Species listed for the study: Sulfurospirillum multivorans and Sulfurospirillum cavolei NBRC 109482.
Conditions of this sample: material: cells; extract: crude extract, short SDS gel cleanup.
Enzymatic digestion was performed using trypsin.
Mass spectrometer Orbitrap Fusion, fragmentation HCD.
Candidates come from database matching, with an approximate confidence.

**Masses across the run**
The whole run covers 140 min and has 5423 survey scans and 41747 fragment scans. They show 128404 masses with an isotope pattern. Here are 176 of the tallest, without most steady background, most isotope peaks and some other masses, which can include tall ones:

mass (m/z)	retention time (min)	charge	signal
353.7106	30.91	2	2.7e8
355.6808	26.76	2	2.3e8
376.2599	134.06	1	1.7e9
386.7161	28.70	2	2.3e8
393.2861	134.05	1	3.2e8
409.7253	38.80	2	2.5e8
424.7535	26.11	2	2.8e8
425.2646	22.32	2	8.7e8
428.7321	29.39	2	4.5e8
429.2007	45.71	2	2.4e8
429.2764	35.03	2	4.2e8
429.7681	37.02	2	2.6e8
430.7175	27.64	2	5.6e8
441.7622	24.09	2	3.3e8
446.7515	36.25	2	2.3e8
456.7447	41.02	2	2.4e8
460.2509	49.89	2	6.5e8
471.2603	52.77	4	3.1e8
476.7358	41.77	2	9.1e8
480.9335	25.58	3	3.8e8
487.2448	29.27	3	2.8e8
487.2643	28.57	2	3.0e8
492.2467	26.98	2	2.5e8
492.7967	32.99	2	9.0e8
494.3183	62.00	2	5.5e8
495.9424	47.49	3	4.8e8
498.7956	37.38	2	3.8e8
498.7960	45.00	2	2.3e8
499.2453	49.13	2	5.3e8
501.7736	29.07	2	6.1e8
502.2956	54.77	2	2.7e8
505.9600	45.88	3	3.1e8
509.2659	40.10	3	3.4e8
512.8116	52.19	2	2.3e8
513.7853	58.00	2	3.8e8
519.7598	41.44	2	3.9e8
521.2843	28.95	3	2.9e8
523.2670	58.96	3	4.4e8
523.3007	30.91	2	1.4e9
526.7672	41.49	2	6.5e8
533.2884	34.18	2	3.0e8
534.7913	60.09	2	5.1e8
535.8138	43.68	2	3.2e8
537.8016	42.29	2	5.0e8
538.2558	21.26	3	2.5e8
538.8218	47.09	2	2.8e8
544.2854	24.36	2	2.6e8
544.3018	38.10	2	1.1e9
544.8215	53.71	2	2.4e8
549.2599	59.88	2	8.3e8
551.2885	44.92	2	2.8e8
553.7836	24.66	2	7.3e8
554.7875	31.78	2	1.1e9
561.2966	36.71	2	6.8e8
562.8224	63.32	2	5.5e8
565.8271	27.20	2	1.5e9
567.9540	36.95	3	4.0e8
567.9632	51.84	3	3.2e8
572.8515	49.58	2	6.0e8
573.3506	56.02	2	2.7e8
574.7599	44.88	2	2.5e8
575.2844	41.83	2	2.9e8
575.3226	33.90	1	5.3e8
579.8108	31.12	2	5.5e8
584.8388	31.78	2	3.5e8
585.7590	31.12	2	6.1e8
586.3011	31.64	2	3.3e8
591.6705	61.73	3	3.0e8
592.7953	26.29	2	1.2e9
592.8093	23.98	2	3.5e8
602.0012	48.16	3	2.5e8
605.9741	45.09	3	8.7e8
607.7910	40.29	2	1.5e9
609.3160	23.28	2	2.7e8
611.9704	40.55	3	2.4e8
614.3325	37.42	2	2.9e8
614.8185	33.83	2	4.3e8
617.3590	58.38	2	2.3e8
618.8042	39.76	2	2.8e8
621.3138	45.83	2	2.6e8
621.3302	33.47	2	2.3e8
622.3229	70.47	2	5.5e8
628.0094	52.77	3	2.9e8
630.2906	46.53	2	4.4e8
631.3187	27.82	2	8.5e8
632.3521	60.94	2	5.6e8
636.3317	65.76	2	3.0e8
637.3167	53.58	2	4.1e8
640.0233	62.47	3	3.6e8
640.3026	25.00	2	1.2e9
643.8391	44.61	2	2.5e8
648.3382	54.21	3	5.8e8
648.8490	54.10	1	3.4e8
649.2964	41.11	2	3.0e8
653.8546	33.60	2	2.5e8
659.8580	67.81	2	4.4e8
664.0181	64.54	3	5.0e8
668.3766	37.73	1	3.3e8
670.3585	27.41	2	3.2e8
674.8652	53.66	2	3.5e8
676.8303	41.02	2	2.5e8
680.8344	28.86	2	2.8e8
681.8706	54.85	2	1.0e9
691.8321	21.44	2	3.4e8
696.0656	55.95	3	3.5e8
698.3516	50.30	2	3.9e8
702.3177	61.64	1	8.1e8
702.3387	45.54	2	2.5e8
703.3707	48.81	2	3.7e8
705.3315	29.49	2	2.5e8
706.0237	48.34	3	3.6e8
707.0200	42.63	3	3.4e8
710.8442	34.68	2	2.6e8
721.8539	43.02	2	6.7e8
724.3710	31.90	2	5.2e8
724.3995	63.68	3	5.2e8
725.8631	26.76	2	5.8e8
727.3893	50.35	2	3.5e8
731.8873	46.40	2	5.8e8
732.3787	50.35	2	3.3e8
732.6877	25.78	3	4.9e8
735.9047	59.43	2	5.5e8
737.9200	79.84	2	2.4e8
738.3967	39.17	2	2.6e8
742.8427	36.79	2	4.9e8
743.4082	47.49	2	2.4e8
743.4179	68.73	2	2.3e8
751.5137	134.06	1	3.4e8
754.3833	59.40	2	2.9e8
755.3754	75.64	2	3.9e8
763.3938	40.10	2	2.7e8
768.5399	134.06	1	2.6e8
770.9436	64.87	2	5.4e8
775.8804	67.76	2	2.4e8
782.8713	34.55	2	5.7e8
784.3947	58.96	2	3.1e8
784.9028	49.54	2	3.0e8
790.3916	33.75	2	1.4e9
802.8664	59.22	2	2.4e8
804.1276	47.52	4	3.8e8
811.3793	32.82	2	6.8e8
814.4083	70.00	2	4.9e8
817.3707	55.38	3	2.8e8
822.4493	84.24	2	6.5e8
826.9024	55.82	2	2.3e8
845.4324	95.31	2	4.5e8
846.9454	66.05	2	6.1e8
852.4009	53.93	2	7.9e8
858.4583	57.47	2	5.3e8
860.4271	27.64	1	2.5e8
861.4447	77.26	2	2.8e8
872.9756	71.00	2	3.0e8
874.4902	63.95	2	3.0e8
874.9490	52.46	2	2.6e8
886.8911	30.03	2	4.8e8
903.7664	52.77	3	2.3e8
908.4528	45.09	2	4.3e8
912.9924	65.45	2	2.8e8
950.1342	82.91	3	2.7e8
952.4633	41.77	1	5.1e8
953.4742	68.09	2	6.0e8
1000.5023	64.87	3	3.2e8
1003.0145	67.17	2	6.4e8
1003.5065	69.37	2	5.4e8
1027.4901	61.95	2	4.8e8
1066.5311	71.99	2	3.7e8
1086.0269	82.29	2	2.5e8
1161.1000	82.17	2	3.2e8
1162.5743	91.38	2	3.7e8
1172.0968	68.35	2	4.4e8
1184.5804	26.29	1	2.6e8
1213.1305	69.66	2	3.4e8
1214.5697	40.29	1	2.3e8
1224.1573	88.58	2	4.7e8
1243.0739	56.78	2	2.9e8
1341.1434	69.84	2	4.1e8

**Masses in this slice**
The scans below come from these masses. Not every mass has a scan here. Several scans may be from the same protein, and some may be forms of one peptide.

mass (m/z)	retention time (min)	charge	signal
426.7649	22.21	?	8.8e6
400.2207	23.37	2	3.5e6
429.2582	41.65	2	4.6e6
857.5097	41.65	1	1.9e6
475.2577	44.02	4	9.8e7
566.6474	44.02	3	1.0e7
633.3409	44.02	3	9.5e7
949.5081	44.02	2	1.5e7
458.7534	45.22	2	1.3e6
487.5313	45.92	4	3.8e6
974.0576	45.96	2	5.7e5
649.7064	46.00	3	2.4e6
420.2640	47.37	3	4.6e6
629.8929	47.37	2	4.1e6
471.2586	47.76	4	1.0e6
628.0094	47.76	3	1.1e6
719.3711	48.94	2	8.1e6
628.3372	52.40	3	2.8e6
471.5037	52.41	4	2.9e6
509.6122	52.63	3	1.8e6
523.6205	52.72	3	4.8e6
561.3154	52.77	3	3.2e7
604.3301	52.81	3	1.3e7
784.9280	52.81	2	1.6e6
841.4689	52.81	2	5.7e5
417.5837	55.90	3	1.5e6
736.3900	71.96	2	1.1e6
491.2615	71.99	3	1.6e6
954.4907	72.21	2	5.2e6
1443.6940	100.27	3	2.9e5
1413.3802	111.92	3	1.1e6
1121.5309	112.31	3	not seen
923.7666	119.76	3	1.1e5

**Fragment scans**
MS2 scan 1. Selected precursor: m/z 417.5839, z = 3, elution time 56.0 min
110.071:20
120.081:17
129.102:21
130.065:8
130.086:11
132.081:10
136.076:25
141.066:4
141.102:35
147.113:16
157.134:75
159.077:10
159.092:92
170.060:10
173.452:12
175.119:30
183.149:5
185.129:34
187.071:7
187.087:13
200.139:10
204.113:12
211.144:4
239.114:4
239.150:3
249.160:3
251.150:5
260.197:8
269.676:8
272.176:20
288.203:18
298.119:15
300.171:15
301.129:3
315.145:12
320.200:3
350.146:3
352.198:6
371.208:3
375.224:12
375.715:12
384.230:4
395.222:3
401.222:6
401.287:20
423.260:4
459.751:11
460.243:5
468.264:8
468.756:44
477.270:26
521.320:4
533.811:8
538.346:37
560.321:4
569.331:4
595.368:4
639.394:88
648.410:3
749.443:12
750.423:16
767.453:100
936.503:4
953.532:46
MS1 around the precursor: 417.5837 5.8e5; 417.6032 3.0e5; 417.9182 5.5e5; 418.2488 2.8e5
Peptide call: IALWQTHLLR
Certainty: very high
Competing matches: n/a
Source protein: Allophanate hydrolase 2 subunit 2 (SMUL_2512, A0AA86AQ02)
Matched peaks: 175.119 [y1] | 288.203 [y2] | 401.287 [y3] | 538.346 [y4] | 269.676 [y4^2] | 639.394 [y5] | 320.200 [y5^2] | 767.453 [y6] | 384.230 [y6^2] | 953.532 [y7] | 477.270 [y7^2] | 533.811 [y8^2] | 569.331 [y9^2] | 185.129 [b2] | 521.320 [y4-17] | 749.443 [y6-18] | 750.423 [y6-17] | 375.224 [y6-18^2] | 375.715 [y6-17^2] | 936.503 [y7-17] | 468.264 [y7-18^2] | 468.756 [y7-17^2] | 560.321 [y9-18^2] | 157.134 [a2] | 239.114 [internal-TH] | 251.150 [internal-HL] | 272.176 [internal-LW-28] | 300.171 [internal-LW] | 315.145 [internal-WQ] | 352.198 [internal-THL] | 371.208 [internal-ALW] | 110.071 [imm. H] | 159.092 [imm. W]

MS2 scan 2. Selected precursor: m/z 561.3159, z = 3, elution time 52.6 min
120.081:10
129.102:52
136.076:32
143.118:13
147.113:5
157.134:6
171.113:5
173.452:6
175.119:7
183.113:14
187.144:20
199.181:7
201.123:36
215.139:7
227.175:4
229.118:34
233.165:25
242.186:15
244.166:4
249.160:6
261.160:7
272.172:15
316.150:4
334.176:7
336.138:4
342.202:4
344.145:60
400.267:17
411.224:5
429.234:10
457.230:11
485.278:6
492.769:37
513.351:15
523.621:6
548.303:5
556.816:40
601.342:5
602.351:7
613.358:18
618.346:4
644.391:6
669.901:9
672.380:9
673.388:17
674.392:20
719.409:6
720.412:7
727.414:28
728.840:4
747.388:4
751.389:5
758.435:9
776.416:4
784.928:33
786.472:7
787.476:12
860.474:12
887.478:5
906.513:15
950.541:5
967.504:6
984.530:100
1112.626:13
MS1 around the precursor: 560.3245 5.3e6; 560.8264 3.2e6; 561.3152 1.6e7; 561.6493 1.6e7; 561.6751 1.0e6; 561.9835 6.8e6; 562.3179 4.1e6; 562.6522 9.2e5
Peptide call: LDDIIKPENMIKPR
Certainty: very high
Competing matches: n/a
Source protein: Aspartate ammonia-lyase (aspA2, A0AA86E0R0)
Matched peaks: 175.119 [y1] | 272.172 [y2] | 400.267 [y3] | 513.351 [y4] | 644.391 [y5] | 758.435 [y6] | 887.478 [y7] | 984.530 [y8] | 492.769 [y8^2] | 1112.626 [y9] | 556.816 [y9^2] | 613.358 [y10^2] | 669.901 [y11^2] | 727.414 [y12^2] | 485.278 [y12^3] | 784.928 [y13^2] | 523.621 [y13^3] | 229.118 [b2] | 344.145 [b3] | 457.230 [b4] | 967.504 [y8-17] | 548.303 [y9-17^2] | 776.416 [y13-17^2] | 201.123 [a2] | 316.150 [a3] | 429.234 [a4] | 199.181 [internal-II-28] | 227.175 [internal-II] | 242.186 [internal-IK] | 342.202 [internal-DII]

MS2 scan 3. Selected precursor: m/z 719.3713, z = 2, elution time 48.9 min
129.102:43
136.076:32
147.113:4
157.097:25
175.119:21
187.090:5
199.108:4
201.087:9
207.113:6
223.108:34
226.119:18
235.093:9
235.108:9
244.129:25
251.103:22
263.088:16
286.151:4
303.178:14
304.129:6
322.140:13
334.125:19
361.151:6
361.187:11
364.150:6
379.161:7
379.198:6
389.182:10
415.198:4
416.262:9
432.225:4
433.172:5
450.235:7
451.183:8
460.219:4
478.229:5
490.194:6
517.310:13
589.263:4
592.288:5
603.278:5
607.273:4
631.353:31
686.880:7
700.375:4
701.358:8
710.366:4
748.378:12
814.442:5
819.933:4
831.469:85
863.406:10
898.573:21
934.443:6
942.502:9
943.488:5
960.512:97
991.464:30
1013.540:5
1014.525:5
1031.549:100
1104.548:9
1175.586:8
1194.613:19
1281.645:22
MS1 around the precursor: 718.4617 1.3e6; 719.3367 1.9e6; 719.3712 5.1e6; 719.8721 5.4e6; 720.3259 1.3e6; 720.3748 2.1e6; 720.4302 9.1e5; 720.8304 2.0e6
Peptide call: GVSYAELSNTLQR
Certainty: very high
Competing matches: n/a
Source protein: Signal transduction protein CetB-like (SMUL_0219, A0AA86AL69)
Matched peaks: 175.119 [y1] | 303.178 [y2] | 416.262 [y3] | 517.310 [y4] | 631.353 [y5] | 831.469 [y7] | 960.512 [y8] | 1031.549 [y9] | 1194.613 [y10] | 1281.645 [y11] | 157.097 [b2] | 244.129 [b3] | 478.229 [b5] | 607.273 [b6] | 286.151 [y2-17] | 700.375 [y6-18] | 701.358 [y6-17] | 814.442 [y7-17] | 942.502 [y8-18] | 943.488 [y8-17] | 1013.540 [y9-18] | 1014.525 [y9-17] | 226.119 [b3-18] | 389.182 [b4-18] | 460.219 [b5-18] | 589.263 [b6-18] | 129.102 [a2] | 450.235 [a5] | 710.366 [p-18^2] | 201.087 [internal-AE] | 207.113 [internal-YA-28] | 223.108 [internal-SY-28] | 235.108 [internal-YA] | 251.103 [internal-SY] | 304.129 [internal-SYA-18] | 322.140 [internal-SYA] | 364.150 [internal-YAE] | 451.183 [internal-SYAE] | 136.076 [imm. Y]
Probably mixed in: MMALGADGVQMGTR, charge 2, m/z 719.34; its peaks: 263.088 [b2] | 334.125 [b3] | 592.288 [y5] | 748.378 [y7] | 863.406 [y8] | 934.443 [y9] | 991.464 [y10] | 1104.548 [y11] | 1175.586 [y12]

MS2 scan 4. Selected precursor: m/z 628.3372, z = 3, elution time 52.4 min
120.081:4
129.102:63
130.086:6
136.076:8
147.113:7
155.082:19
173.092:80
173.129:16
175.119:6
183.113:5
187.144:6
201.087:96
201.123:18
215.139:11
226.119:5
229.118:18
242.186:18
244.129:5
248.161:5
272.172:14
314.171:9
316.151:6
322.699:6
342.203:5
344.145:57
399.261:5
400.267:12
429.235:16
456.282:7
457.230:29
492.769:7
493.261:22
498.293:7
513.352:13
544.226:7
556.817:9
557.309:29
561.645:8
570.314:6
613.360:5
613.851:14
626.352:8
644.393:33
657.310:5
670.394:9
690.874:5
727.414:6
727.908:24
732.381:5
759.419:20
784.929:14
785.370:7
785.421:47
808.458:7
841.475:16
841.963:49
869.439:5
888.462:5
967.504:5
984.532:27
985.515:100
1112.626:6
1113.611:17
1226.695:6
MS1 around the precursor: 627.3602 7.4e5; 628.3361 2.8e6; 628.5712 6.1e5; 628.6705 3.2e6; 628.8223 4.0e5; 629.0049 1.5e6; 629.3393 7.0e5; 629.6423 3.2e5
Against scan 2, the neutral mass is about 201.06 Da heavier. Recurring here: that scan's y1, y2, y3, y4 and y5.
Peptide call: AELDDIIKPEN[Deamidated]MIKPR
Certainty: very high
Competing matches: n/a
Source protein: Aspartate ammonia-lyase (aspA2, A0AA86E0R0)
Matched peaks: 175.119 [y1] | 272.172 [y2] | 400.267 [y3] | 513.352 [y4] | 644.393 [y5] | 322.699 [y5^2] | 759.419 [y6] | 888.462 [y7] | 985.515 [y8] | 493.261 [y8^2] | 1113.611 [y9] | 557.309 [y9^2] | 1226.695 [y10] | 613.851 [y10^2] | 670.394 [y11^2] | 727.908 [y12^2] | 785.421 [y13^2] | 841.963 [y14^2] | 561.645 [y14^3] | 201.087 [b2] | 314.171 [b3] | 544.226 [b5] | 657.310 [b6] | 967.504 [y8-18] | 173.092 [a2] | 201.123 [internal-LD-28] | 229.118 [internal-LD] | 242.186 [internal-IK] | 342.203 [internal-DII] | 344.145 [internal-LDD] | 457.230 [internal-LDDI]

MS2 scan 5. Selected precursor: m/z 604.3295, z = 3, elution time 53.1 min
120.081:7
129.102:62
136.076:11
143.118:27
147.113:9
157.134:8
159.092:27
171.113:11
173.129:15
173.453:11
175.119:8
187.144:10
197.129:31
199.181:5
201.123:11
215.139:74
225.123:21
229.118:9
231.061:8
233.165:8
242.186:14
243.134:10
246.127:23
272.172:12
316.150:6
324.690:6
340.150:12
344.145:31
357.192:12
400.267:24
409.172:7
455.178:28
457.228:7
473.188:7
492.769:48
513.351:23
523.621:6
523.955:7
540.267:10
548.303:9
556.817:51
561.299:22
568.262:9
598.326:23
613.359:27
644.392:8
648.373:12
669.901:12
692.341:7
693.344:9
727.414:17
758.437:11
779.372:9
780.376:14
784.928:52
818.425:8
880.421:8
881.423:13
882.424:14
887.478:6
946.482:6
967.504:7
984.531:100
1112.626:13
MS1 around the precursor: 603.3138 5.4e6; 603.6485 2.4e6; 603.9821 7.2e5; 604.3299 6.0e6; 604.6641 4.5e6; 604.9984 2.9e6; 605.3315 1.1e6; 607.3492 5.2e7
Compared with scan 2, the neutral mass is about 129.04 Da heavier. The peaks in common include scan 2's y8^2, y9, y9^2, y10^2, y11^2, y12^2, y13^2 and y13^3. Shifted by that mass: scan 2's b3 to 473.188 (b4 here).
Peptide call: ELDDIIKPENMIKPR
Certainty: very high
Competing matches: n/a
Source protein: Aspartate ammonia-lyase (aspA2, A0AA86E0R0)
Matched peaks: 175.119 [y1] | 272.172 [y2] | 400.267 [y3] | 513.351 [y4] | 644.392 [y5] | 758.437 [y6] | 887.478 [y7] | 984.531 [y8] | 492.769 [y8^2] | 1112.626 [y9] | 556.817 [y9^2] | 613.359 [y10^2] | 669.901 [y11^2] | 727.414 [y12^2] | 784.928 [y13^2] | 523.621 [y13^3] | 243.134 [b2] | 473.188 [b4] | 967.504 [y8-17] | 548.303 [y9-17^2] | 225.123 [b2-18] | 340.150 [b3-18] | 455.178 [b4-18] | 568.262 [b5-18] | 215.139 [a2] | 598.326 [p-18^3] | 201.123 [internal-LD-28] | 229.118 [internal-LD] | 231.061 [internal-DD] | 242.186 [internal-IK] | 344.145 [internal-LDD] | 457.228 [internal-LDDI] | 523.955 [y13^3 M+1]

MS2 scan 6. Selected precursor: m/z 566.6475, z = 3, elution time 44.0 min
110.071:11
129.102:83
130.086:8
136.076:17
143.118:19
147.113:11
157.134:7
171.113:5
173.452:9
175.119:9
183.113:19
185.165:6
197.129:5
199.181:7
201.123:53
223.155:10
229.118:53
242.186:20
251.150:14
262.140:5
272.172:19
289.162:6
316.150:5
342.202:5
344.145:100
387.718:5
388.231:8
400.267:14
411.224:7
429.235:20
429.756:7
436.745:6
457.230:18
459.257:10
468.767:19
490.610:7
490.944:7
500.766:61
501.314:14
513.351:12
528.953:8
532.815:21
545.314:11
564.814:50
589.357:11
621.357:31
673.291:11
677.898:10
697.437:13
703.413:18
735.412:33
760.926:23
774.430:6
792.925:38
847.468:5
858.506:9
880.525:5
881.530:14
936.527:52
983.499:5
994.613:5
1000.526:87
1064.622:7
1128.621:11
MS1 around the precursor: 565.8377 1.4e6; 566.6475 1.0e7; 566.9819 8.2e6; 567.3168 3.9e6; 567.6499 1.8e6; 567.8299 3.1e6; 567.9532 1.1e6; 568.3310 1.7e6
Relative to scan 2, the neutral mass is about 15.99 Da heavier. Recurring here: that scan's b2, b3, b4, y1, y2, y3 and y4. Moved by the same mass, divided by the ion's charge: scan 2's y6 to 774.430, y8 to 1000.526, y8^2 to 500.766, y9 to 1128.621, y9^2 to 564.814.
Peptide call: LDDIIKPENM[Oxidation]IKPR
Certainty: very high
Competing matches: n/a
Source protein: Aspartate ammonia-lyase (aspA2, A0AA86E0R0)
Matched peaks: 175.119 [y1] | 272.172 [y2] | 400.267 [y3] | 513.351 [y4] | 774.430 [y6] | 387.718 [y6^2] | 1000.526 [y8] | 500.766 [y8^2] | 1128.621 [y9] | 564.814 [y9^2] | 621.357 [y10^2] | 677.898 [y11^2] | 735.412 [y12^2] | 490.610 [y12^3] | 792.925 [y13^2] | 528.953 [y13^3] | 229.118 [b2] | 344.145 [b3] | 457.230 [b4] | 936.527 [y8-64] | 983.499 [y8-17] | 468.767 [y8-64^2] | 1064.622 [y9-64] | 532.815 [y9-64^2] | 589.357 [y10-64^2] | 703.413 [y12-64^2] | 760.926 [y13-64^2] | 201.123 [a2] | 316.150 [a3] | 429.235 [a4] | 545.314 [p-64^3] | 242.186 [internal-IK] | 342.202 [internal-DII] | 490.944 [y12^3 M+1]

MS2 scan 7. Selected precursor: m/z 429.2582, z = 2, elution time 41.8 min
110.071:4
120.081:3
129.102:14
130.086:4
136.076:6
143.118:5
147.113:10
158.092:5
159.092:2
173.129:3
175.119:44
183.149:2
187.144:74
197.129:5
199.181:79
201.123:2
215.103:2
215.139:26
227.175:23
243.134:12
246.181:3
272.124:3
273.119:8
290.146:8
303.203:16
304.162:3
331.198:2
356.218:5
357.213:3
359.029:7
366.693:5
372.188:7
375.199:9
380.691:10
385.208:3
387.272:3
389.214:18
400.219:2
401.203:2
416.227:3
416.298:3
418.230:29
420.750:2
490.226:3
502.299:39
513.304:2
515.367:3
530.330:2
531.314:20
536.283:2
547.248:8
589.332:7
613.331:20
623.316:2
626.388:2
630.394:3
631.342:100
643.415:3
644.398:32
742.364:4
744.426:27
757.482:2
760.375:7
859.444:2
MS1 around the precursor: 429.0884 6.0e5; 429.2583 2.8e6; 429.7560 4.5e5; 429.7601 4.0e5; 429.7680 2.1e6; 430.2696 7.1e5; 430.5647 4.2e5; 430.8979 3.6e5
Peptide call: LLEIVDR
Certainty: very high
Competing matches: n/a
Source protein: DUF2018 domain-containing protein (SMUL_1909, A0AA86AMB8)
Matched peaks: 175.119 [y1] | 290.146 [y2] | 389.214 [y3] | 502.299 [y4] | 631.342 [y5] | 744.426 [y6] | 227.175 [b2] | 356.218 [b3] | 158.092 [y1-17] | 273.119 [y2-17] | 372.188 [y3-17] | 613.331 [y5-18] | 199.181 [a2] | 215.103 [internal-VD] | 215.139 [internal-LE-28] | 243.134 [internal-LE]

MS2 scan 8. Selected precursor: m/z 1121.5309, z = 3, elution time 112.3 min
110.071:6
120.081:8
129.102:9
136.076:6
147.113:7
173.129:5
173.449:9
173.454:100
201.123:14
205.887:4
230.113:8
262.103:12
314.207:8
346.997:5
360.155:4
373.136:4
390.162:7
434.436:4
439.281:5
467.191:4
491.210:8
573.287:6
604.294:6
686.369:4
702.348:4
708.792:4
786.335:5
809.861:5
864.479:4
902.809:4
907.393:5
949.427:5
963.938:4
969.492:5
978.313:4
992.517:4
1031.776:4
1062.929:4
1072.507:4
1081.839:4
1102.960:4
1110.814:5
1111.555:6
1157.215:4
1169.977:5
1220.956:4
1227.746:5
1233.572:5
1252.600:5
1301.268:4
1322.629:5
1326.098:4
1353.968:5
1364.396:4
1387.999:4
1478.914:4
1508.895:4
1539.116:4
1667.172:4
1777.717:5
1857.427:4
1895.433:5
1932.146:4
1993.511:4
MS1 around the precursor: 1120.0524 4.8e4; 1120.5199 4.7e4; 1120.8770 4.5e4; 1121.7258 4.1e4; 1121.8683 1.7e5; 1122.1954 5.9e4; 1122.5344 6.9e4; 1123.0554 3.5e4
Peptide call: TVLMDEMDAVVEHNNDLFISSVGEILTQNE
Certainty: high
Competing matches: n/a
Source protein: DUF2018 domain-containing protein (SMUL_1909, A0AA86AMB8)
Matched peaks: 262.103 [y2] | 390.162 [y3] | 491.210 [y4] | 604.294 [y5] | 201.123 [b2] | 314.207 [b3] | 907.393 [b16^2] | 963.938 [b17^2] | 373.136 [y3-17] | 1072.507 [y10-17] | 173.129 [a2] | 110.071 [imm. H] | 120.081 [imm. F]

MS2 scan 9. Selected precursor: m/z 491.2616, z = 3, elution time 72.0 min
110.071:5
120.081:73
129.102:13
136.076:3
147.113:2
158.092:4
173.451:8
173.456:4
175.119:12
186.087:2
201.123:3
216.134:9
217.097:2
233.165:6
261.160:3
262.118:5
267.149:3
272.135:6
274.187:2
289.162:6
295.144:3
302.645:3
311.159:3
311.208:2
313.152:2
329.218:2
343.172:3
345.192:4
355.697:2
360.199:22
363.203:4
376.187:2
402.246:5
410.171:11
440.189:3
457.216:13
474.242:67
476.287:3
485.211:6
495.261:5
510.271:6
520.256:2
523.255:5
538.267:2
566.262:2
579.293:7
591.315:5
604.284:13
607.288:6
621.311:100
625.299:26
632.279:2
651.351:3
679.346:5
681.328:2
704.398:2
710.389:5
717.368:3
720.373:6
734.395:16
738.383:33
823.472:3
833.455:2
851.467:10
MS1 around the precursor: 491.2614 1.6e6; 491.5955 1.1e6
Peptide call: SKFFDILFNANR
Certainty: very high
Competing matches: n/a
Source protein: DUF2018 domain-containing protein (SMUL_1909, A0AA86AMB8)
Matched peaks: 175.119 [y1] | 289.162 [y2] | 360.199 [y3] | 474.242 [y4] | 621.311 [y5] | 311.159 [y5^2] | 734.395 [y6] | 216.134 [b2] | 363.203 [b3] | 510.271 [b4] | 625.299 [b5] | 313.152 [b5^2] | 738.383 [b6] | 851.467 [b7] | 158.092 [y1-17] | 272.135 [y2-17] | 343.172 [y3-17] | 457.216 [y4-17] | 604.284 [y5-17] | 302.645 [y5-17^2] | 717.368 [y6-17] | 345.192 [b3-18] | 607.288 [b5-18] | 720.373 [b6-18] | 833.455 [b7-18] | 710.389 [a6] | 823.472 [a7] | 186.087 [internal-NA] | 233.165 [internal-LF-28] | 261.160 [internal-LF] | 262.118 [internal-FN] | 267.149 [internal-FF-28] | 295.144 [internal-FF] | 376.187 [internal-FDI] | 410.171 [internal-FFD] | 523.255 [internal-FFDI] | 538.267 [internal-KFFD] | 120.081 [imm. F]

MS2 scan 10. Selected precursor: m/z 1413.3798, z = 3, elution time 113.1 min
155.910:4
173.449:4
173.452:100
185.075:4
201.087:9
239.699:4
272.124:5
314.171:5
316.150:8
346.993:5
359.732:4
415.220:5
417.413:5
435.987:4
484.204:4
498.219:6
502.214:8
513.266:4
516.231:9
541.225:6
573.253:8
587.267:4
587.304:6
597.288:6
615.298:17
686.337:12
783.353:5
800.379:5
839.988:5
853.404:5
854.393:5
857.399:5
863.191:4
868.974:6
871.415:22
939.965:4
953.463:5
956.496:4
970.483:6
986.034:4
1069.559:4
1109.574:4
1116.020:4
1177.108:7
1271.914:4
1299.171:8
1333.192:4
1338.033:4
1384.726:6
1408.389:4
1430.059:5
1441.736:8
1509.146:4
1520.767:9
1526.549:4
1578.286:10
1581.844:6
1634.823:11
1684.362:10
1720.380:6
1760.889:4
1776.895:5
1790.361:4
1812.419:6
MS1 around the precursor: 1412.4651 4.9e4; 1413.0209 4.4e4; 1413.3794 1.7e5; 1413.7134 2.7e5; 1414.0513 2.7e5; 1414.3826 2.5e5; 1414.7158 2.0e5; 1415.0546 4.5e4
Peptide call: no reliable match

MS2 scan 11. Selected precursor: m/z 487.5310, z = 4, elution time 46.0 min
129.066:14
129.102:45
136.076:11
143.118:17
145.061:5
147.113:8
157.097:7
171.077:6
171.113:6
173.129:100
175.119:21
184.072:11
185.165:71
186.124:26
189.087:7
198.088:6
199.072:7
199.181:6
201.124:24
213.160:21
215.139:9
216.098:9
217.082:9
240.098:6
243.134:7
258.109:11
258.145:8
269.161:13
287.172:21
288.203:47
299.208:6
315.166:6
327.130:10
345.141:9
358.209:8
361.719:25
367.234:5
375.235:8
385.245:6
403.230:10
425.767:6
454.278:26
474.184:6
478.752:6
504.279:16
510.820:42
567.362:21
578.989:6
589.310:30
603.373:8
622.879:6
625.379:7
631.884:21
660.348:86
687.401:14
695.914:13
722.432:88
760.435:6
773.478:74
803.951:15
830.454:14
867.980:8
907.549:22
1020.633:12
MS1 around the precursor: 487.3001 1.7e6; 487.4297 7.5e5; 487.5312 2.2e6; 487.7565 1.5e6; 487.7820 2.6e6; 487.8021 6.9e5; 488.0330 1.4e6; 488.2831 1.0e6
Peptide call: IVGASEQEILGKPHSIIR
Certainty: very high
Competing matches: n/a
Source protein: Signal transduction protein CetB-like (SMUL_0219, A0AA86AL69)
Matched peaks: 175.119 [y1] | 288.203 [y2] | 625.379 [y5] | 722.432 [y6] | 361.719 [y6^2] | 425.767 [y7^2] | 907.549 [y8] | 454.278 [y8^2] | 1020.633 [y9] | 510.820 [y9^2] | 567.362 [y10^2] | 631.884 [y11^2] | 695.914 [y12^2] | 760.435 [y13^2] | 803.951 [y14^2] | 867.980 [y16^2] | 578.989 [y16^3] | 213.160 [b2] | 830.454 [b16^2] | 622.879 [y11-18^2] | 687.401 [y12-17^2] | 185.165 [a2] | 129.066 [internal-GA] | 129.102 [internal-VG-28] | 143.118 [internal-LG-28] | 157.097 [internal-VG] | 171.113 [internal-LG] | 173.129 [internal-SI-28] | 186.124 [internal-GK] | 189.087 [internal-SE-28] | 198.088 [internal-GAS-18] | 199.072 [internal-SE-18] | 201.124 [internal-SI] | 215.139 [internal-EI-28] | 216.098 [internal-GAS] | 217.082 [internal-SE] | 240.098 [internal-EQ-18] | 243.134 [internal-EI] | 258.109 [internal-EQ] | 299.208 [internal-LGK] | 327.130 [internal-SEQ-18] | 345.141 [internal-SEQ] | 474.184 [internal-SEQE]
Probably mixed in: GSGIAWDIR, charge 2, m/z 487.76; its peaks: 145.061 [b2] | 315.166 [b4] | 403.230 [y3] | 589.310 [y4] | 660.348 [y5]

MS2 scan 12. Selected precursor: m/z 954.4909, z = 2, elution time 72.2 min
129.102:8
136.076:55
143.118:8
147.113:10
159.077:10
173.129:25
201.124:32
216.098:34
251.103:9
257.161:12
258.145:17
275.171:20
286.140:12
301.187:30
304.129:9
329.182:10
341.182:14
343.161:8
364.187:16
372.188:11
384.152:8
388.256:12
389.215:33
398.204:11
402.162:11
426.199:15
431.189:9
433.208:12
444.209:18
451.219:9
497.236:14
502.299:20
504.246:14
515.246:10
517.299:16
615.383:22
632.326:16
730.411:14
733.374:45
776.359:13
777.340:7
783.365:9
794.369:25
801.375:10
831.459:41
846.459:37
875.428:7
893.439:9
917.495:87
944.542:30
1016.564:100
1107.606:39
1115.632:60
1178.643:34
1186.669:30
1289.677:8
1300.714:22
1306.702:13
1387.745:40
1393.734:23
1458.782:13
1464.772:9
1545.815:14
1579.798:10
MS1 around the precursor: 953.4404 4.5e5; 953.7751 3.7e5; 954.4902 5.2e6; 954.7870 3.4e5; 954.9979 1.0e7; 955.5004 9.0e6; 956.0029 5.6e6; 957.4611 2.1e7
Peptide call: TGGIDASQAYITDLLNQK
Certainty: very high
Competing matches: n/a
Source protein: Signal transduction protein CetB-like (SMUL_0219, A0AA86AL69)
Matched peaks: 147.113 [y1] | 275.171 [y2] | 389.215 [y3] | 502.299 [y4] | 615.383 [y5] | 730.411 [y6] | 831.459 [y7] | 944.542 [y8] | 1107.606 [y9] | 1178.643 [y10] | 1306.702 [y11] | 1393.734 [y12] | 1464.772 [y13] | 1579.798 [y14] | 159.077 [b2] | 216.098 [b3] | 329.182 [b4] | 444.209 [b5] | 515.246 [b6] | 801.375 [b9] | 129.102 [y1-18] | 257.161 [y2-18] | 258.145 [y2-17] | 372.188 [y3-17] | 1289.677 [y11-17] | 426.199 [b5-18] | 497.236 [b6-18] | 783.365 [b9-18] | 301.187 [a4] | 286.140 [internal-GID] | 343.161 [internal-GGID] | 402.162 [internal-DASQ] | 136.076 [imm. Y]

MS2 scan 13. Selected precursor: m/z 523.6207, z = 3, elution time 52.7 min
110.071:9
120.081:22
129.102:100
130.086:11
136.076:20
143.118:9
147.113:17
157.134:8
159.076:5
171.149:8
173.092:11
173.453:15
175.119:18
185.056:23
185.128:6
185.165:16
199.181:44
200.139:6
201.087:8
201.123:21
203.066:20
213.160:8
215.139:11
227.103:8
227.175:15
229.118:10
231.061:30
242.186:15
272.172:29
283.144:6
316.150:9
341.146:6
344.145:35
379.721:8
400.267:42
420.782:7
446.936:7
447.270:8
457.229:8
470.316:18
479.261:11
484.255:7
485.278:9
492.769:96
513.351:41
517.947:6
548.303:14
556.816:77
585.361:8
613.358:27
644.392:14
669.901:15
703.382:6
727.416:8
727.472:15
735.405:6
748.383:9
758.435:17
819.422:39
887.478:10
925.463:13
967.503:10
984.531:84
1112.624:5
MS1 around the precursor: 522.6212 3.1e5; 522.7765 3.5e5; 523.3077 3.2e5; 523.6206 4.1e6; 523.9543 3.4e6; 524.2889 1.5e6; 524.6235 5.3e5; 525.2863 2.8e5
Compared with scan 2, this peptide measures about 113.09 Da lighter. Recurring here: that scan's y8, y8^2, y9, y9^2, y10^2, y11^2, y12^2 and y12^3. Shifted by that mass: scan 2's b3 to 231.061 (b2 here), b4 to 344.145 (b3 here).
Peptide call: DDIIKPENMIKPR
Certainty: very high
Competing matches: n/a
Source protein: Aspartate ammonia-lyase (aspA2, A0AA86E0R0)
Matched peaks: 175.119 [y1] | 272.172 [y2] | 400.267 [y3] | 513.351 [y4] | 644.392 [y5] | 758.435 [y6] | 379.721 [y6^2] | 887.478 [y7] | 984.531 [y8] | 492.769 [y8^2] | 1112.624 [y9] | 556.816 [y9^2] | 613.358 [y10^2] | 669.901 [y11^2] | 446.936 [y11^3] | 727.416 [y12^2] | 485.278 [y12^3] | 231.061 [b2] | 344.145 [b3] | 457.229 [b4] | 925.463 [b8] | 967.503 [y8-17] | 484.255 [y8-17^2] | 548.303 [y9-17^2] | 203.066 [a2] | 316.150 [a3] | 517.947 [p-17^3] | 199.181 [internal-II-28] | 201.123 [internal-DI-28] | 227.103 [internal-PE] | 227.175 [internal-II] | 229.118 [internal-DI] | 242.186 [internal-IK] | 341.146 [internal-PEN] | 447.270 [y11^3 M+1]

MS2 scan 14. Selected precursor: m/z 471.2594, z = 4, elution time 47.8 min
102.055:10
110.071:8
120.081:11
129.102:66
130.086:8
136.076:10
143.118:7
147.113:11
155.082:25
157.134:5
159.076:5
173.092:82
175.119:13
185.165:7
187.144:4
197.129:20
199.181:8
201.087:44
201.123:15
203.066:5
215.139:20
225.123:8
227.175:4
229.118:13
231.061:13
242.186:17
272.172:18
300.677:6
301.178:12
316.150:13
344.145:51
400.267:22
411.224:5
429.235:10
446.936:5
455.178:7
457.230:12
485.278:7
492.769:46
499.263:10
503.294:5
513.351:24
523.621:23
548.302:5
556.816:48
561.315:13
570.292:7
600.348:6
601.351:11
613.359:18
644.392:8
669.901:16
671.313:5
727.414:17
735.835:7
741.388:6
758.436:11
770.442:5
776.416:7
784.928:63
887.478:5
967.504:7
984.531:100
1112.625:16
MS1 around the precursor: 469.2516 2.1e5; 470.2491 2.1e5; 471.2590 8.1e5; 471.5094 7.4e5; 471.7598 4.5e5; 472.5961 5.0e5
Against scan 4, the neutral mass is about 0.98 Da lighter. The peaks in common include scan 4's b2, y1, y2, y3, y4 and y5. Shifted by that mass, divided by the ion's charge: scan 4's y6 to 758.436, y7 to 887.478, y8 to 984.531, y8^2 to 492.769, y9 to 1112.625.
Peptide call: AELDDIIKPENMIKPR
Certainty: very high
Competing matches: n/a
Source protein: Aspartate ammonia-lyase (aspA2, A0AA86E0R0)
Matched peaks: 175.119 [y1] | 272.172 [y2] | 400.267 [y3] | 513.351 [y4] | 644.392 [y5] | 758.436 [y6] | 887.478 [y7] | 984.531 [y8] | 492.769 [y8^2] | 1112.625 [y9] | 556.816 [y9^2] | 613.359 [y10^2] | 669.901 [y11^2] | 446.936 [y11^3] | 727.414 [y12^2] | 485.278 [y12^3] | 784.928 [y13^2] | 523.621 [y13^3] | 561.315 [y14^3] | 201.087 [b2] | 967.504 [y8-17] | 548.302 [y9-17^2] | 776.416 [y13-17^2] | 173.092 [a2] | 199.181 [internal-II-28] | 201.123 [internal-LD-28] | 203.066 [internal-DD-28] | 227.175 [internal-II] | 229.118 [internal-LD] | 231.061 [internal-DD] | 242.186 [internal-IK] | 344.145 [internal-LDD] | 457.230 [internal-LDDI] | 102.055 [imm. E]

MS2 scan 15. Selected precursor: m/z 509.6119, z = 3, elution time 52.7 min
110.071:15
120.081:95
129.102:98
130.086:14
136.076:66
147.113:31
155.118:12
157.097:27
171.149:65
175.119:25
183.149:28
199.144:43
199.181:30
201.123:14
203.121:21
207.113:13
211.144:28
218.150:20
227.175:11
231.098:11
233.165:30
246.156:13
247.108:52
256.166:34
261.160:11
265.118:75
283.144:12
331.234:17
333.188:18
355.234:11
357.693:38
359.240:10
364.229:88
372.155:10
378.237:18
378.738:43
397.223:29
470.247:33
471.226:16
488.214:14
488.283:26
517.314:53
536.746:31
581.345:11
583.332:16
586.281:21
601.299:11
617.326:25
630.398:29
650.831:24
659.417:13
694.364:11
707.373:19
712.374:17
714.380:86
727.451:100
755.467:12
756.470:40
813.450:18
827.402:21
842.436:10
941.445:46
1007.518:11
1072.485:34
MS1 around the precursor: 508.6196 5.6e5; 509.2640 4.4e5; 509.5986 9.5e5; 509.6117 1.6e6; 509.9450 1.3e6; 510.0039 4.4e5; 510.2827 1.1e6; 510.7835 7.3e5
Peptide call: IIVEMAGVPEELAR
Certainty: moderate
Competing matches: n/a
Matched peaks: 175.119 [y1] | 246.156 [y2] | 359.240 [y3] | 488.283 [y4] | 617.326 [y5] | 357.693 [y6^2] | 601.299 [y11^2] | 650.831 [y12^2] | 707.373 [y13^2] | 227.175 [b2] | 714.380 [b7] | 813.450 [b8] | 199.181 [a2]

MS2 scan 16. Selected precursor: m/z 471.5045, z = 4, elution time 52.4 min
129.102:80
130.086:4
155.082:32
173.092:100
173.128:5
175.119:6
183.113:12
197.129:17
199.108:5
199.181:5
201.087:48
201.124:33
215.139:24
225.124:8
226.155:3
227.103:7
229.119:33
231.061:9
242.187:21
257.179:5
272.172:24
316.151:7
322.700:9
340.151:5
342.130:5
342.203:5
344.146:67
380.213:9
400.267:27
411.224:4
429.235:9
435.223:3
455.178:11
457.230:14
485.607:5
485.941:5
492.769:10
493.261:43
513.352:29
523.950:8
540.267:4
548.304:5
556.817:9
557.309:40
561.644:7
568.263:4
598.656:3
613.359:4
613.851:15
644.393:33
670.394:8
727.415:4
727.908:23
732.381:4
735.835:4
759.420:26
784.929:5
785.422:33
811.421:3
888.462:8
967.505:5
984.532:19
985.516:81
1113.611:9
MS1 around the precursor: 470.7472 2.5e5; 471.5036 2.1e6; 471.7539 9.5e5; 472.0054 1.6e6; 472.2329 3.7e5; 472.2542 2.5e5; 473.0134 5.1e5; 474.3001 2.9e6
The same neutral mass as scan 4, in a different charge state and at about the same time. The peaks in common include that scan's y8^2, y9, y9^2, y10^2, y11^2, y12^2, y13^2 and y14^3.
Peptide call: AELDDIIKPEN[Deamidated]MIKPR
Certainty: very high
Competing matches: n/a
Source protein: Aspartate ammonia-lyase (aspA2, A0AA86E0R0)
Matched peaks: 175.119 [y1] | 272.172 [y2] | 400.267 [y3] | 513.352 [y4] | 257.179 [y4^2] | 644.393 [y5] | 322.700 [y5^2] | 759.420 [y6] | 380.213 [y6^2] | 888.462 [y7] | 985.516 [y8] | 493.261 [y8^2] | 1113.611 [y9] | 557.309 [y9^2] | 613.851 [y10^2] | 670.394 [y11^2] | 727.908 [y12^2] | 485.607 [y12^3] | 785.422 [y13^2] | 523.950 [y13^3] | 561.644 [y14^3] | 201.087 [b2] | 967.505 [y8-18] | 548.304 [y9-18^2] | 173.092 [a2] | 199.108 [internal-PE-28] | 201.124 [internal-LD-28] | 226.155 [internal-KP] | 227.103 [internal-PE] | 229.119 [internal-LD] | 231.061 [internal-DD] | 242.187 [internal-IK] | 342.130 [internal-PEN[Deamidated]] | 342.203 [internal-DII] | 344.146 [internal-LDD] | 457.230 [internal-LDDI] | 485.941 [y12^3 M+1]

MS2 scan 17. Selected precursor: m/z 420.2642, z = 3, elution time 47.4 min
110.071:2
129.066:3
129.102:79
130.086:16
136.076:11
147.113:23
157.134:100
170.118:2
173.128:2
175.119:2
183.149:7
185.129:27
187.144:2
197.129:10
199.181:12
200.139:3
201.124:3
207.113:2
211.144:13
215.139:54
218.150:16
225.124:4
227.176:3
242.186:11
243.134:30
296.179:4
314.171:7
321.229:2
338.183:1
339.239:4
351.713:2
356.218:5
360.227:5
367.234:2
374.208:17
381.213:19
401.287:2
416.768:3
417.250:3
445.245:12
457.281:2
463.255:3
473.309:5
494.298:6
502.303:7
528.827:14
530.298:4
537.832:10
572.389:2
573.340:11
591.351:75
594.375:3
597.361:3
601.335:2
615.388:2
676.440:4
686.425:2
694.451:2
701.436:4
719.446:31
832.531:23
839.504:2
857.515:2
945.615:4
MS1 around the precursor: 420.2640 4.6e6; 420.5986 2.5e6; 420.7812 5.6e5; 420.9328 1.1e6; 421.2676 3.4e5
Peptide call: ALEIIKPLYAK
Certainty: very high
Competing matches: n/a
Source protein: Signal transduction protein CetB-like (SMUL_0219, A0AA86AL69)
Matched peaks: 147.113 [y1] | 218.150 [y2] | 381.213 [y3] | 494.298 [y4] | 591.351 [y5] | 296.179 [y5^2] | 719.446 [y6] | 360.227 [y6^2] | 832.531 [y7] | 416.768 [y7^2] | 945.615 [y8] | 473.309 [y8^2] | 537.832 [y9^2] | 594.375 [y10^2] | 185.129 [b2] | 314.171 [b3] | 129.102 [y1-18] | 130.086 [y1-17] | 200.139 [y2-18] | 201.124 [y2-17] | 351.713 [y6-17^2] | 528.827 [y9-18^2] | 157.134 [a2] | 183.149 [internal-PL-28] | 199.181 [internal-II-28] | 211.144 [internal-PL] | 215.139 [internal-LE-28] | 225.124 [internal-LE-18] | 227.176 [internal-II] | 242.186 [internal-IK] | 243.134 [internal-LE] | 339.239 [internal-IKP] | 356.218 [internal-LEI] | 374.208 [internal-PLY] | 445.245 [internal-PLYA] | 502.303 [internal-KPLY] | 136.076 [imm. Y]

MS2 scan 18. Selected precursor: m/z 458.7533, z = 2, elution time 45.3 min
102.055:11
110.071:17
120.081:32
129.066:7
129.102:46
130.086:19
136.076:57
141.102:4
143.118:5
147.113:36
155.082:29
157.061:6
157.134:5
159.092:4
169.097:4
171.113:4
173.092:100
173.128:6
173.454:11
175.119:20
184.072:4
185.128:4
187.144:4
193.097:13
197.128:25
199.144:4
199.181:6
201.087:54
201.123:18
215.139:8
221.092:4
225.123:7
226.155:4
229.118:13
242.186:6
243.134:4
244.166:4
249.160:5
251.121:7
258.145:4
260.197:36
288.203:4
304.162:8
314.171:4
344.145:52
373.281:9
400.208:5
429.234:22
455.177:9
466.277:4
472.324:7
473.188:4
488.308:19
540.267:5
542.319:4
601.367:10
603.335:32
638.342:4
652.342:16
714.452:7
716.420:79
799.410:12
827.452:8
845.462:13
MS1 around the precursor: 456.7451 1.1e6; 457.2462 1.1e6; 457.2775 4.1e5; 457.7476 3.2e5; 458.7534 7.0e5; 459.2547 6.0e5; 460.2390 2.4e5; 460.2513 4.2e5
Compared with scan 4, this peptide measures about 966.50 Da lighter. Shared peaks include that scan's b2 and b3. Moved by the same mass: scan 4's y9 to 147.113 (y1 here), y10 to 260.197 (y2 here).
Peptide call: AELDDIIK
Certainty: very high
Competing matches: n/a
Source protein: Aspartate ammonia-lyase (aspA2, A0AA86E0R0)
Matched peaks: 147.113 [y1] | 260.197 [y2] | 373.281 [y3] | 488.308 [y4] | 603.335 [y5] | 716.420 [y6] | 845.462 [y7] | 201.087 [b2] | 314.171 [b3] | 129.102 [y1-18] | 130.086 [y1-17] | 242.186 [y2-18] | 827.452 [y7-18] | 173.092 [a2] | 201.123 [internal-LD-28] | 215.139 [internal-EL-28] | 225.123 [internal-EL-18] | 229.118 [internal-LD] | 243.134 [internal-EL] | 344.145 [internal-LDD] | 473.188 [internal-ELDD] | 102.055 [imm. E]

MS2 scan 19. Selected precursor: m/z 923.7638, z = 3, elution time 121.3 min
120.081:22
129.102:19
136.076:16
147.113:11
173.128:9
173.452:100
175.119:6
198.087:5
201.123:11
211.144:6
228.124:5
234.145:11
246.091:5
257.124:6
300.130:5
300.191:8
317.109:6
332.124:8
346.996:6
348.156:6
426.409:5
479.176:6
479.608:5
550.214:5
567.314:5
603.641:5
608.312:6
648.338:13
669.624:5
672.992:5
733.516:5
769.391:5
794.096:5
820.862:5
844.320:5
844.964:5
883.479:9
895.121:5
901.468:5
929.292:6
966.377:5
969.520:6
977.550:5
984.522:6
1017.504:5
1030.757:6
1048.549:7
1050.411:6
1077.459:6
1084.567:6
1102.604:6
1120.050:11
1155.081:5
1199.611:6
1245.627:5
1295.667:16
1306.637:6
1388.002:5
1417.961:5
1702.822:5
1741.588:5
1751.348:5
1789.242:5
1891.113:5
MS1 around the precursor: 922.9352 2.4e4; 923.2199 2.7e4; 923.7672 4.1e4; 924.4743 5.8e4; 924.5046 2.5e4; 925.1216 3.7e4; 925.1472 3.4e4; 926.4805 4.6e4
Peptide call: no confident match

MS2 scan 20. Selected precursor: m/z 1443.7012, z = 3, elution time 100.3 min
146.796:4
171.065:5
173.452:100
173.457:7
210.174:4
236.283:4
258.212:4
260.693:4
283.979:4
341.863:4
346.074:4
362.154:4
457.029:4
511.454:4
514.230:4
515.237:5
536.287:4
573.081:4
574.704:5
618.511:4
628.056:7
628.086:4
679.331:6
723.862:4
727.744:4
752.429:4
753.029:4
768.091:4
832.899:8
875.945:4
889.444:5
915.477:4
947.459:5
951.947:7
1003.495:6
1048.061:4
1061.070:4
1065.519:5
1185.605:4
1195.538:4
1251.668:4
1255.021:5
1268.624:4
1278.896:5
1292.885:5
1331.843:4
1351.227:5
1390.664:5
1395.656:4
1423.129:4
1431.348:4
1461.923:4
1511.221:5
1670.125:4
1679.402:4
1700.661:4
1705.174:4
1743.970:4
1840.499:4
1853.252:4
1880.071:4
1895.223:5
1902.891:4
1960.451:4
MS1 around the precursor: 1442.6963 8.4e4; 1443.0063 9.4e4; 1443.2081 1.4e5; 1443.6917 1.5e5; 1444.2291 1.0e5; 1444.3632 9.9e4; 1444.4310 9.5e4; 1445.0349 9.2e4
Peptide call: no peptide assigned

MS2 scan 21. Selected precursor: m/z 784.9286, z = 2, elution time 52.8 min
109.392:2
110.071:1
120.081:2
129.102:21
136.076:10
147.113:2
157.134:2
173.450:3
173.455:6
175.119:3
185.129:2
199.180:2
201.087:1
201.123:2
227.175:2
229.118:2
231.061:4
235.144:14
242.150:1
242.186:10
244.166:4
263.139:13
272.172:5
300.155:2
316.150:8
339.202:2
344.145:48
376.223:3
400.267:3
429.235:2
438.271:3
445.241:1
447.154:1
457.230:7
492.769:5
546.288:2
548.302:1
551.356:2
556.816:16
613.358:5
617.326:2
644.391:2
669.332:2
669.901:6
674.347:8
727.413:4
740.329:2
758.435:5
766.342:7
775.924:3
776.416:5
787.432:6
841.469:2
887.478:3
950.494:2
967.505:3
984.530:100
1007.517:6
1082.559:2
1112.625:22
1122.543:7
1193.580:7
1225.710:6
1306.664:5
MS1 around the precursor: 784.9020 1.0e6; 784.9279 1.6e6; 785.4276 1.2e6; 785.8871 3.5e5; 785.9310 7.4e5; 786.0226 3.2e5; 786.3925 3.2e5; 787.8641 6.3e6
Same neutral mass as scan 13, in a different charge state and at about the same time. Shared peaks include that scan's y7, y8, y8^2, y9, y9^2, y10^2, y11^2 and y12^2.
Peptide call: DDIIKPENMIKPR
Certainty: very high
Competing matches: n/a
Source protein: Aspartate ammonia-lyase (aspA2, A0AA86E0R0)
Matched peaks: 175.119 [y1] | 272.172 [y2] | 400.267 [y3] | 644.391 [y5] | 758.435 [y6] | 887.478 [y7] | 984.530 [y8] | 492.769 [y8^2] | 1112.625 [y9] | 556.816 [y9^2] | 1225.710 [y10] | 613.358 [y10^2] | 669.901 [y11^2] | 727.413 [y12^2] | 231.061 [b2] | 344.145 [b3] | 457.230 [b4] | 967.505 [y8-17] | 548.302 [y9-17^2] | 316.150 [a3] | 429.235 [a4] | 775.924 [p-18^2] | 776.416 [p-17^2] | 199.180 [internal-II-28] | 201.123 [internal-DI-28] | 227.175 [internal-II] | 229.118 [internal-DI] | 242.186 [internal-IK]

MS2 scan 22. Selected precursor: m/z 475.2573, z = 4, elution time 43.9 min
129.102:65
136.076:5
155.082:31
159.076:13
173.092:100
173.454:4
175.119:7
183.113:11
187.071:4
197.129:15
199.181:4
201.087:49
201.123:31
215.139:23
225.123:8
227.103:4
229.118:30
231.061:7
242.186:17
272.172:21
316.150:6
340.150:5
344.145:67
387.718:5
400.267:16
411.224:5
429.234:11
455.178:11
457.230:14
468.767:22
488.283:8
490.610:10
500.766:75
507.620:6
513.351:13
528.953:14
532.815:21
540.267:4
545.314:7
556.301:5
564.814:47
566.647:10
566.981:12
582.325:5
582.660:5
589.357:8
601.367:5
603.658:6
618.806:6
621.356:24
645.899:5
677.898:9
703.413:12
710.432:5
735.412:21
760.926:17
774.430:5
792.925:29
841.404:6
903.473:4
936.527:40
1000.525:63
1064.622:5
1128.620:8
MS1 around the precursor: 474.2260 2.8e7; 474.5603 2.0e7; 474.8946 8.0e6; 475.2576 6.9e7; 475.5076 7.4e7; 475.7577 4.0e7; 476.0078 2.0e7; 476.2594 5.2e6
Relative to scan 14, this peptide measures about 15.99 Da heavier. Recurring here: scan 14's b2, y1, y2, y3 and y4. Shifted by that mass, divided by the ion's charge: that scan's y6 to 774.430, y7 to 903.473, y8 to 1000.525, y8^2 to 500.766, y9 to 1128.620.
Peptide call: AELDDIIKPENM[Oxidation]IKPR
Certainty: very high
Competing matches: n/a
Source protein: Aspartate ammonia-lyase (aspA2, A0AA86E0R0)
Matched peaks: 175.119 [y1] | 272.172 [y2] | 400.267 [y3] | 513.351 [y4] | 774.430 [y6] | 387.718 [y6^2] | 903.473 [y7] | 1000.525 [y8] | 500.766 [y8^2] | 1128.620 [y9] | 564.814 [y9^2] | 621.356 [y10^2] | 677.898 [y11^2] | 735.412 [y12^2] | 490.610 [y12^3] | 792.925 [y13^2] | 528.953 [y13^3] | 566.647 [y14^3] | 201.087 [b2] | 710.432 [y6-64] | 936.527 [y8-64] | 468.767 [y8-64^2] | 1064.622 [y9-64] | 532.815 [y9-64^2] | 556.301 [y9-17^2] | 589.357 [y10-64^2] | 645.899 [y11-64^2] | 703.413 [y12-64^2] | 760.926 [y13-64^2] | 173.092 [a2] | 201.123 [internal-LD-28] | 227.103 [internal-PE] | 229.118 [internal-LD] | 231.061 [internal-DD] | 242.186 [internal-IK] | 344.145 [internal-LDD] | 457.230 [internal-LDDI] | 566.981 [y14^3 M+1]

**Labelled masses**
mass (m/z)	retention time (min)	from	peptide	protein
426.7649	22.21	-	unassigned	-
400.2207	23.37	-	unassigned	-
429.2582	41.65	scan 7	LLEIVDR	DUF2018 domain-containing protein (A0AA86AMB8)
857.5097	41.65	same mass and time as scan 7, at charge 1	LLEIVDR	DUF2018 domain-containing protein (A0AA86AMB8)
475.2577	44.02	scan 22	AELDDIIKPENM[Oxidation]IKPR	aspA2
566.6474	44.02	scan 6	LDDIIKPENM[Oxidation]IKPR	aspA2
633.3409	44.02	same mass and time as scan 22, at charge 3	AELDDIIKPENM[Oxidation]IKPR	aspA2
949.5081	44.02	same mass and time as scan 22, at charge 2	AELDDIIKPENM[Oxidation]IKPR	aspA2
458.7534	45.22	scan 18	AELDDIIK	aspA2
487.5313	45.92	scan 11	IVGASEQEILGKPHSIIR	Signal transduction protein CetB-like (A0AA86AL69)
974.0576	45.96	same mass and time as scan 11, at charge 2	IVGASEQEILGKPHSIIR	Signal transduction protein CetB-like (A0AA86AL69)
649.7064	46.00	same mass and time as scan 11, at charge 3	IVGASEQEILGKPHSIIR	Signal transduction protein CetB-like (A0AA86AL69)
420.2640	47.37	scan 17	ALEIIKPLYAK	Signal transduction protein CetB-like (A0AA86AL69)
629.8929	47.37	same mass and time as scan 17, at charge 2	ALEIIKPLYAK	Signal transduction protein CetB-like (A0AA86AL69)
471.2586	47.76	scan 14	AELDDIIKPENMIKPR	aspA2
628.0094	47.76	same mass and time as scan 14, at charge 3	AELDDIIKPENMIKPR	aspA2
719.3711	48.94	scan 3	GVSYAELSNTLQR	Signal transduction protein CetB-like (A0AA86AL69)
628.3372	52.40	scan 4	AELDDIIKPEN[Deamidated]MIKPR	aspA2
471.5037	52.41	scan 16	AELDDIIKPEN[Deamidated]MIKPR	aspA2
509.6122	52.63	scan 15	IIVEMAGVPEELAR (uncertain)	-
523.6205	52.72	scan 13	DDIIKPENMIKPR	aspA2
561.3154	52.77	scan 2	LDDIIKPENMIKPR	aspA2
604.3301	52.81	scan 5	ELDDIIKPENMIKPR	aspA2
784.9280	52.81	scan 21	DDIIKPENMIKPR	aspA2
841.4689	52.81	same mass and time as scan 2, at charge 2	LDDIIKPENMIKPR	aspA2
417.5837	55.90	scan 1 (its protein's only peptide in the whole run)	IALWQTHLLR	Allophanate hydrolase 2 subunit 2 (A0AA86AQ02) (rests on one peptide)
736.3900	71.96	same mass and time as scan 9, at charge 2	SKFFDILFNANR	DUF2018 domain-containing protein (A0AA86AMB8)
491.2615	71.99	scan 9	SKFFDILFNANR	DUF2018 domain-containing protein (A0AA86AMB8)
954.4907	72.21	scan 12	TGGIDASQAYITDLLNQK	Signal transduction protein CetB-like (A0AA86AL69)
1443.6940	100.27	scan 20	unassigned	-
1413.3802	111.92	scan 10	unassigned	-
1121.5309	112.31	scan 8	TVLMDEMDAVVEHNNDLFISSVGEILTQNE	DUF2018 domain-containing protein (A0AA86AMB8)
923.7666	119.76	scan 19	unassigned	-

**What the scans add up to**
- Scans 2, 4, 5, 6, 13, 14, 16, 18, 21 and 22: 5 peptides of Aspartate ammonia-lyase (aspA2, A0AA86E0R0). These scans cover residues 448-463 of its 468 residues.
- Scans 3, 11, 12 and 17: 4 peptides of Signal transduction protein CetB-like (SMUL_0219, A0AA86AL69). These scans cover residues 39-56, 122-132 and 139-169 of its 170 residues.
- Scans 7, 8 and 9: 3 peptides of DUF2018 domain-containing protein (SMUL_1909, A0AA86AMB8). These scans cover residues 16-27, 34-40 and 63-92 of its 92 residues.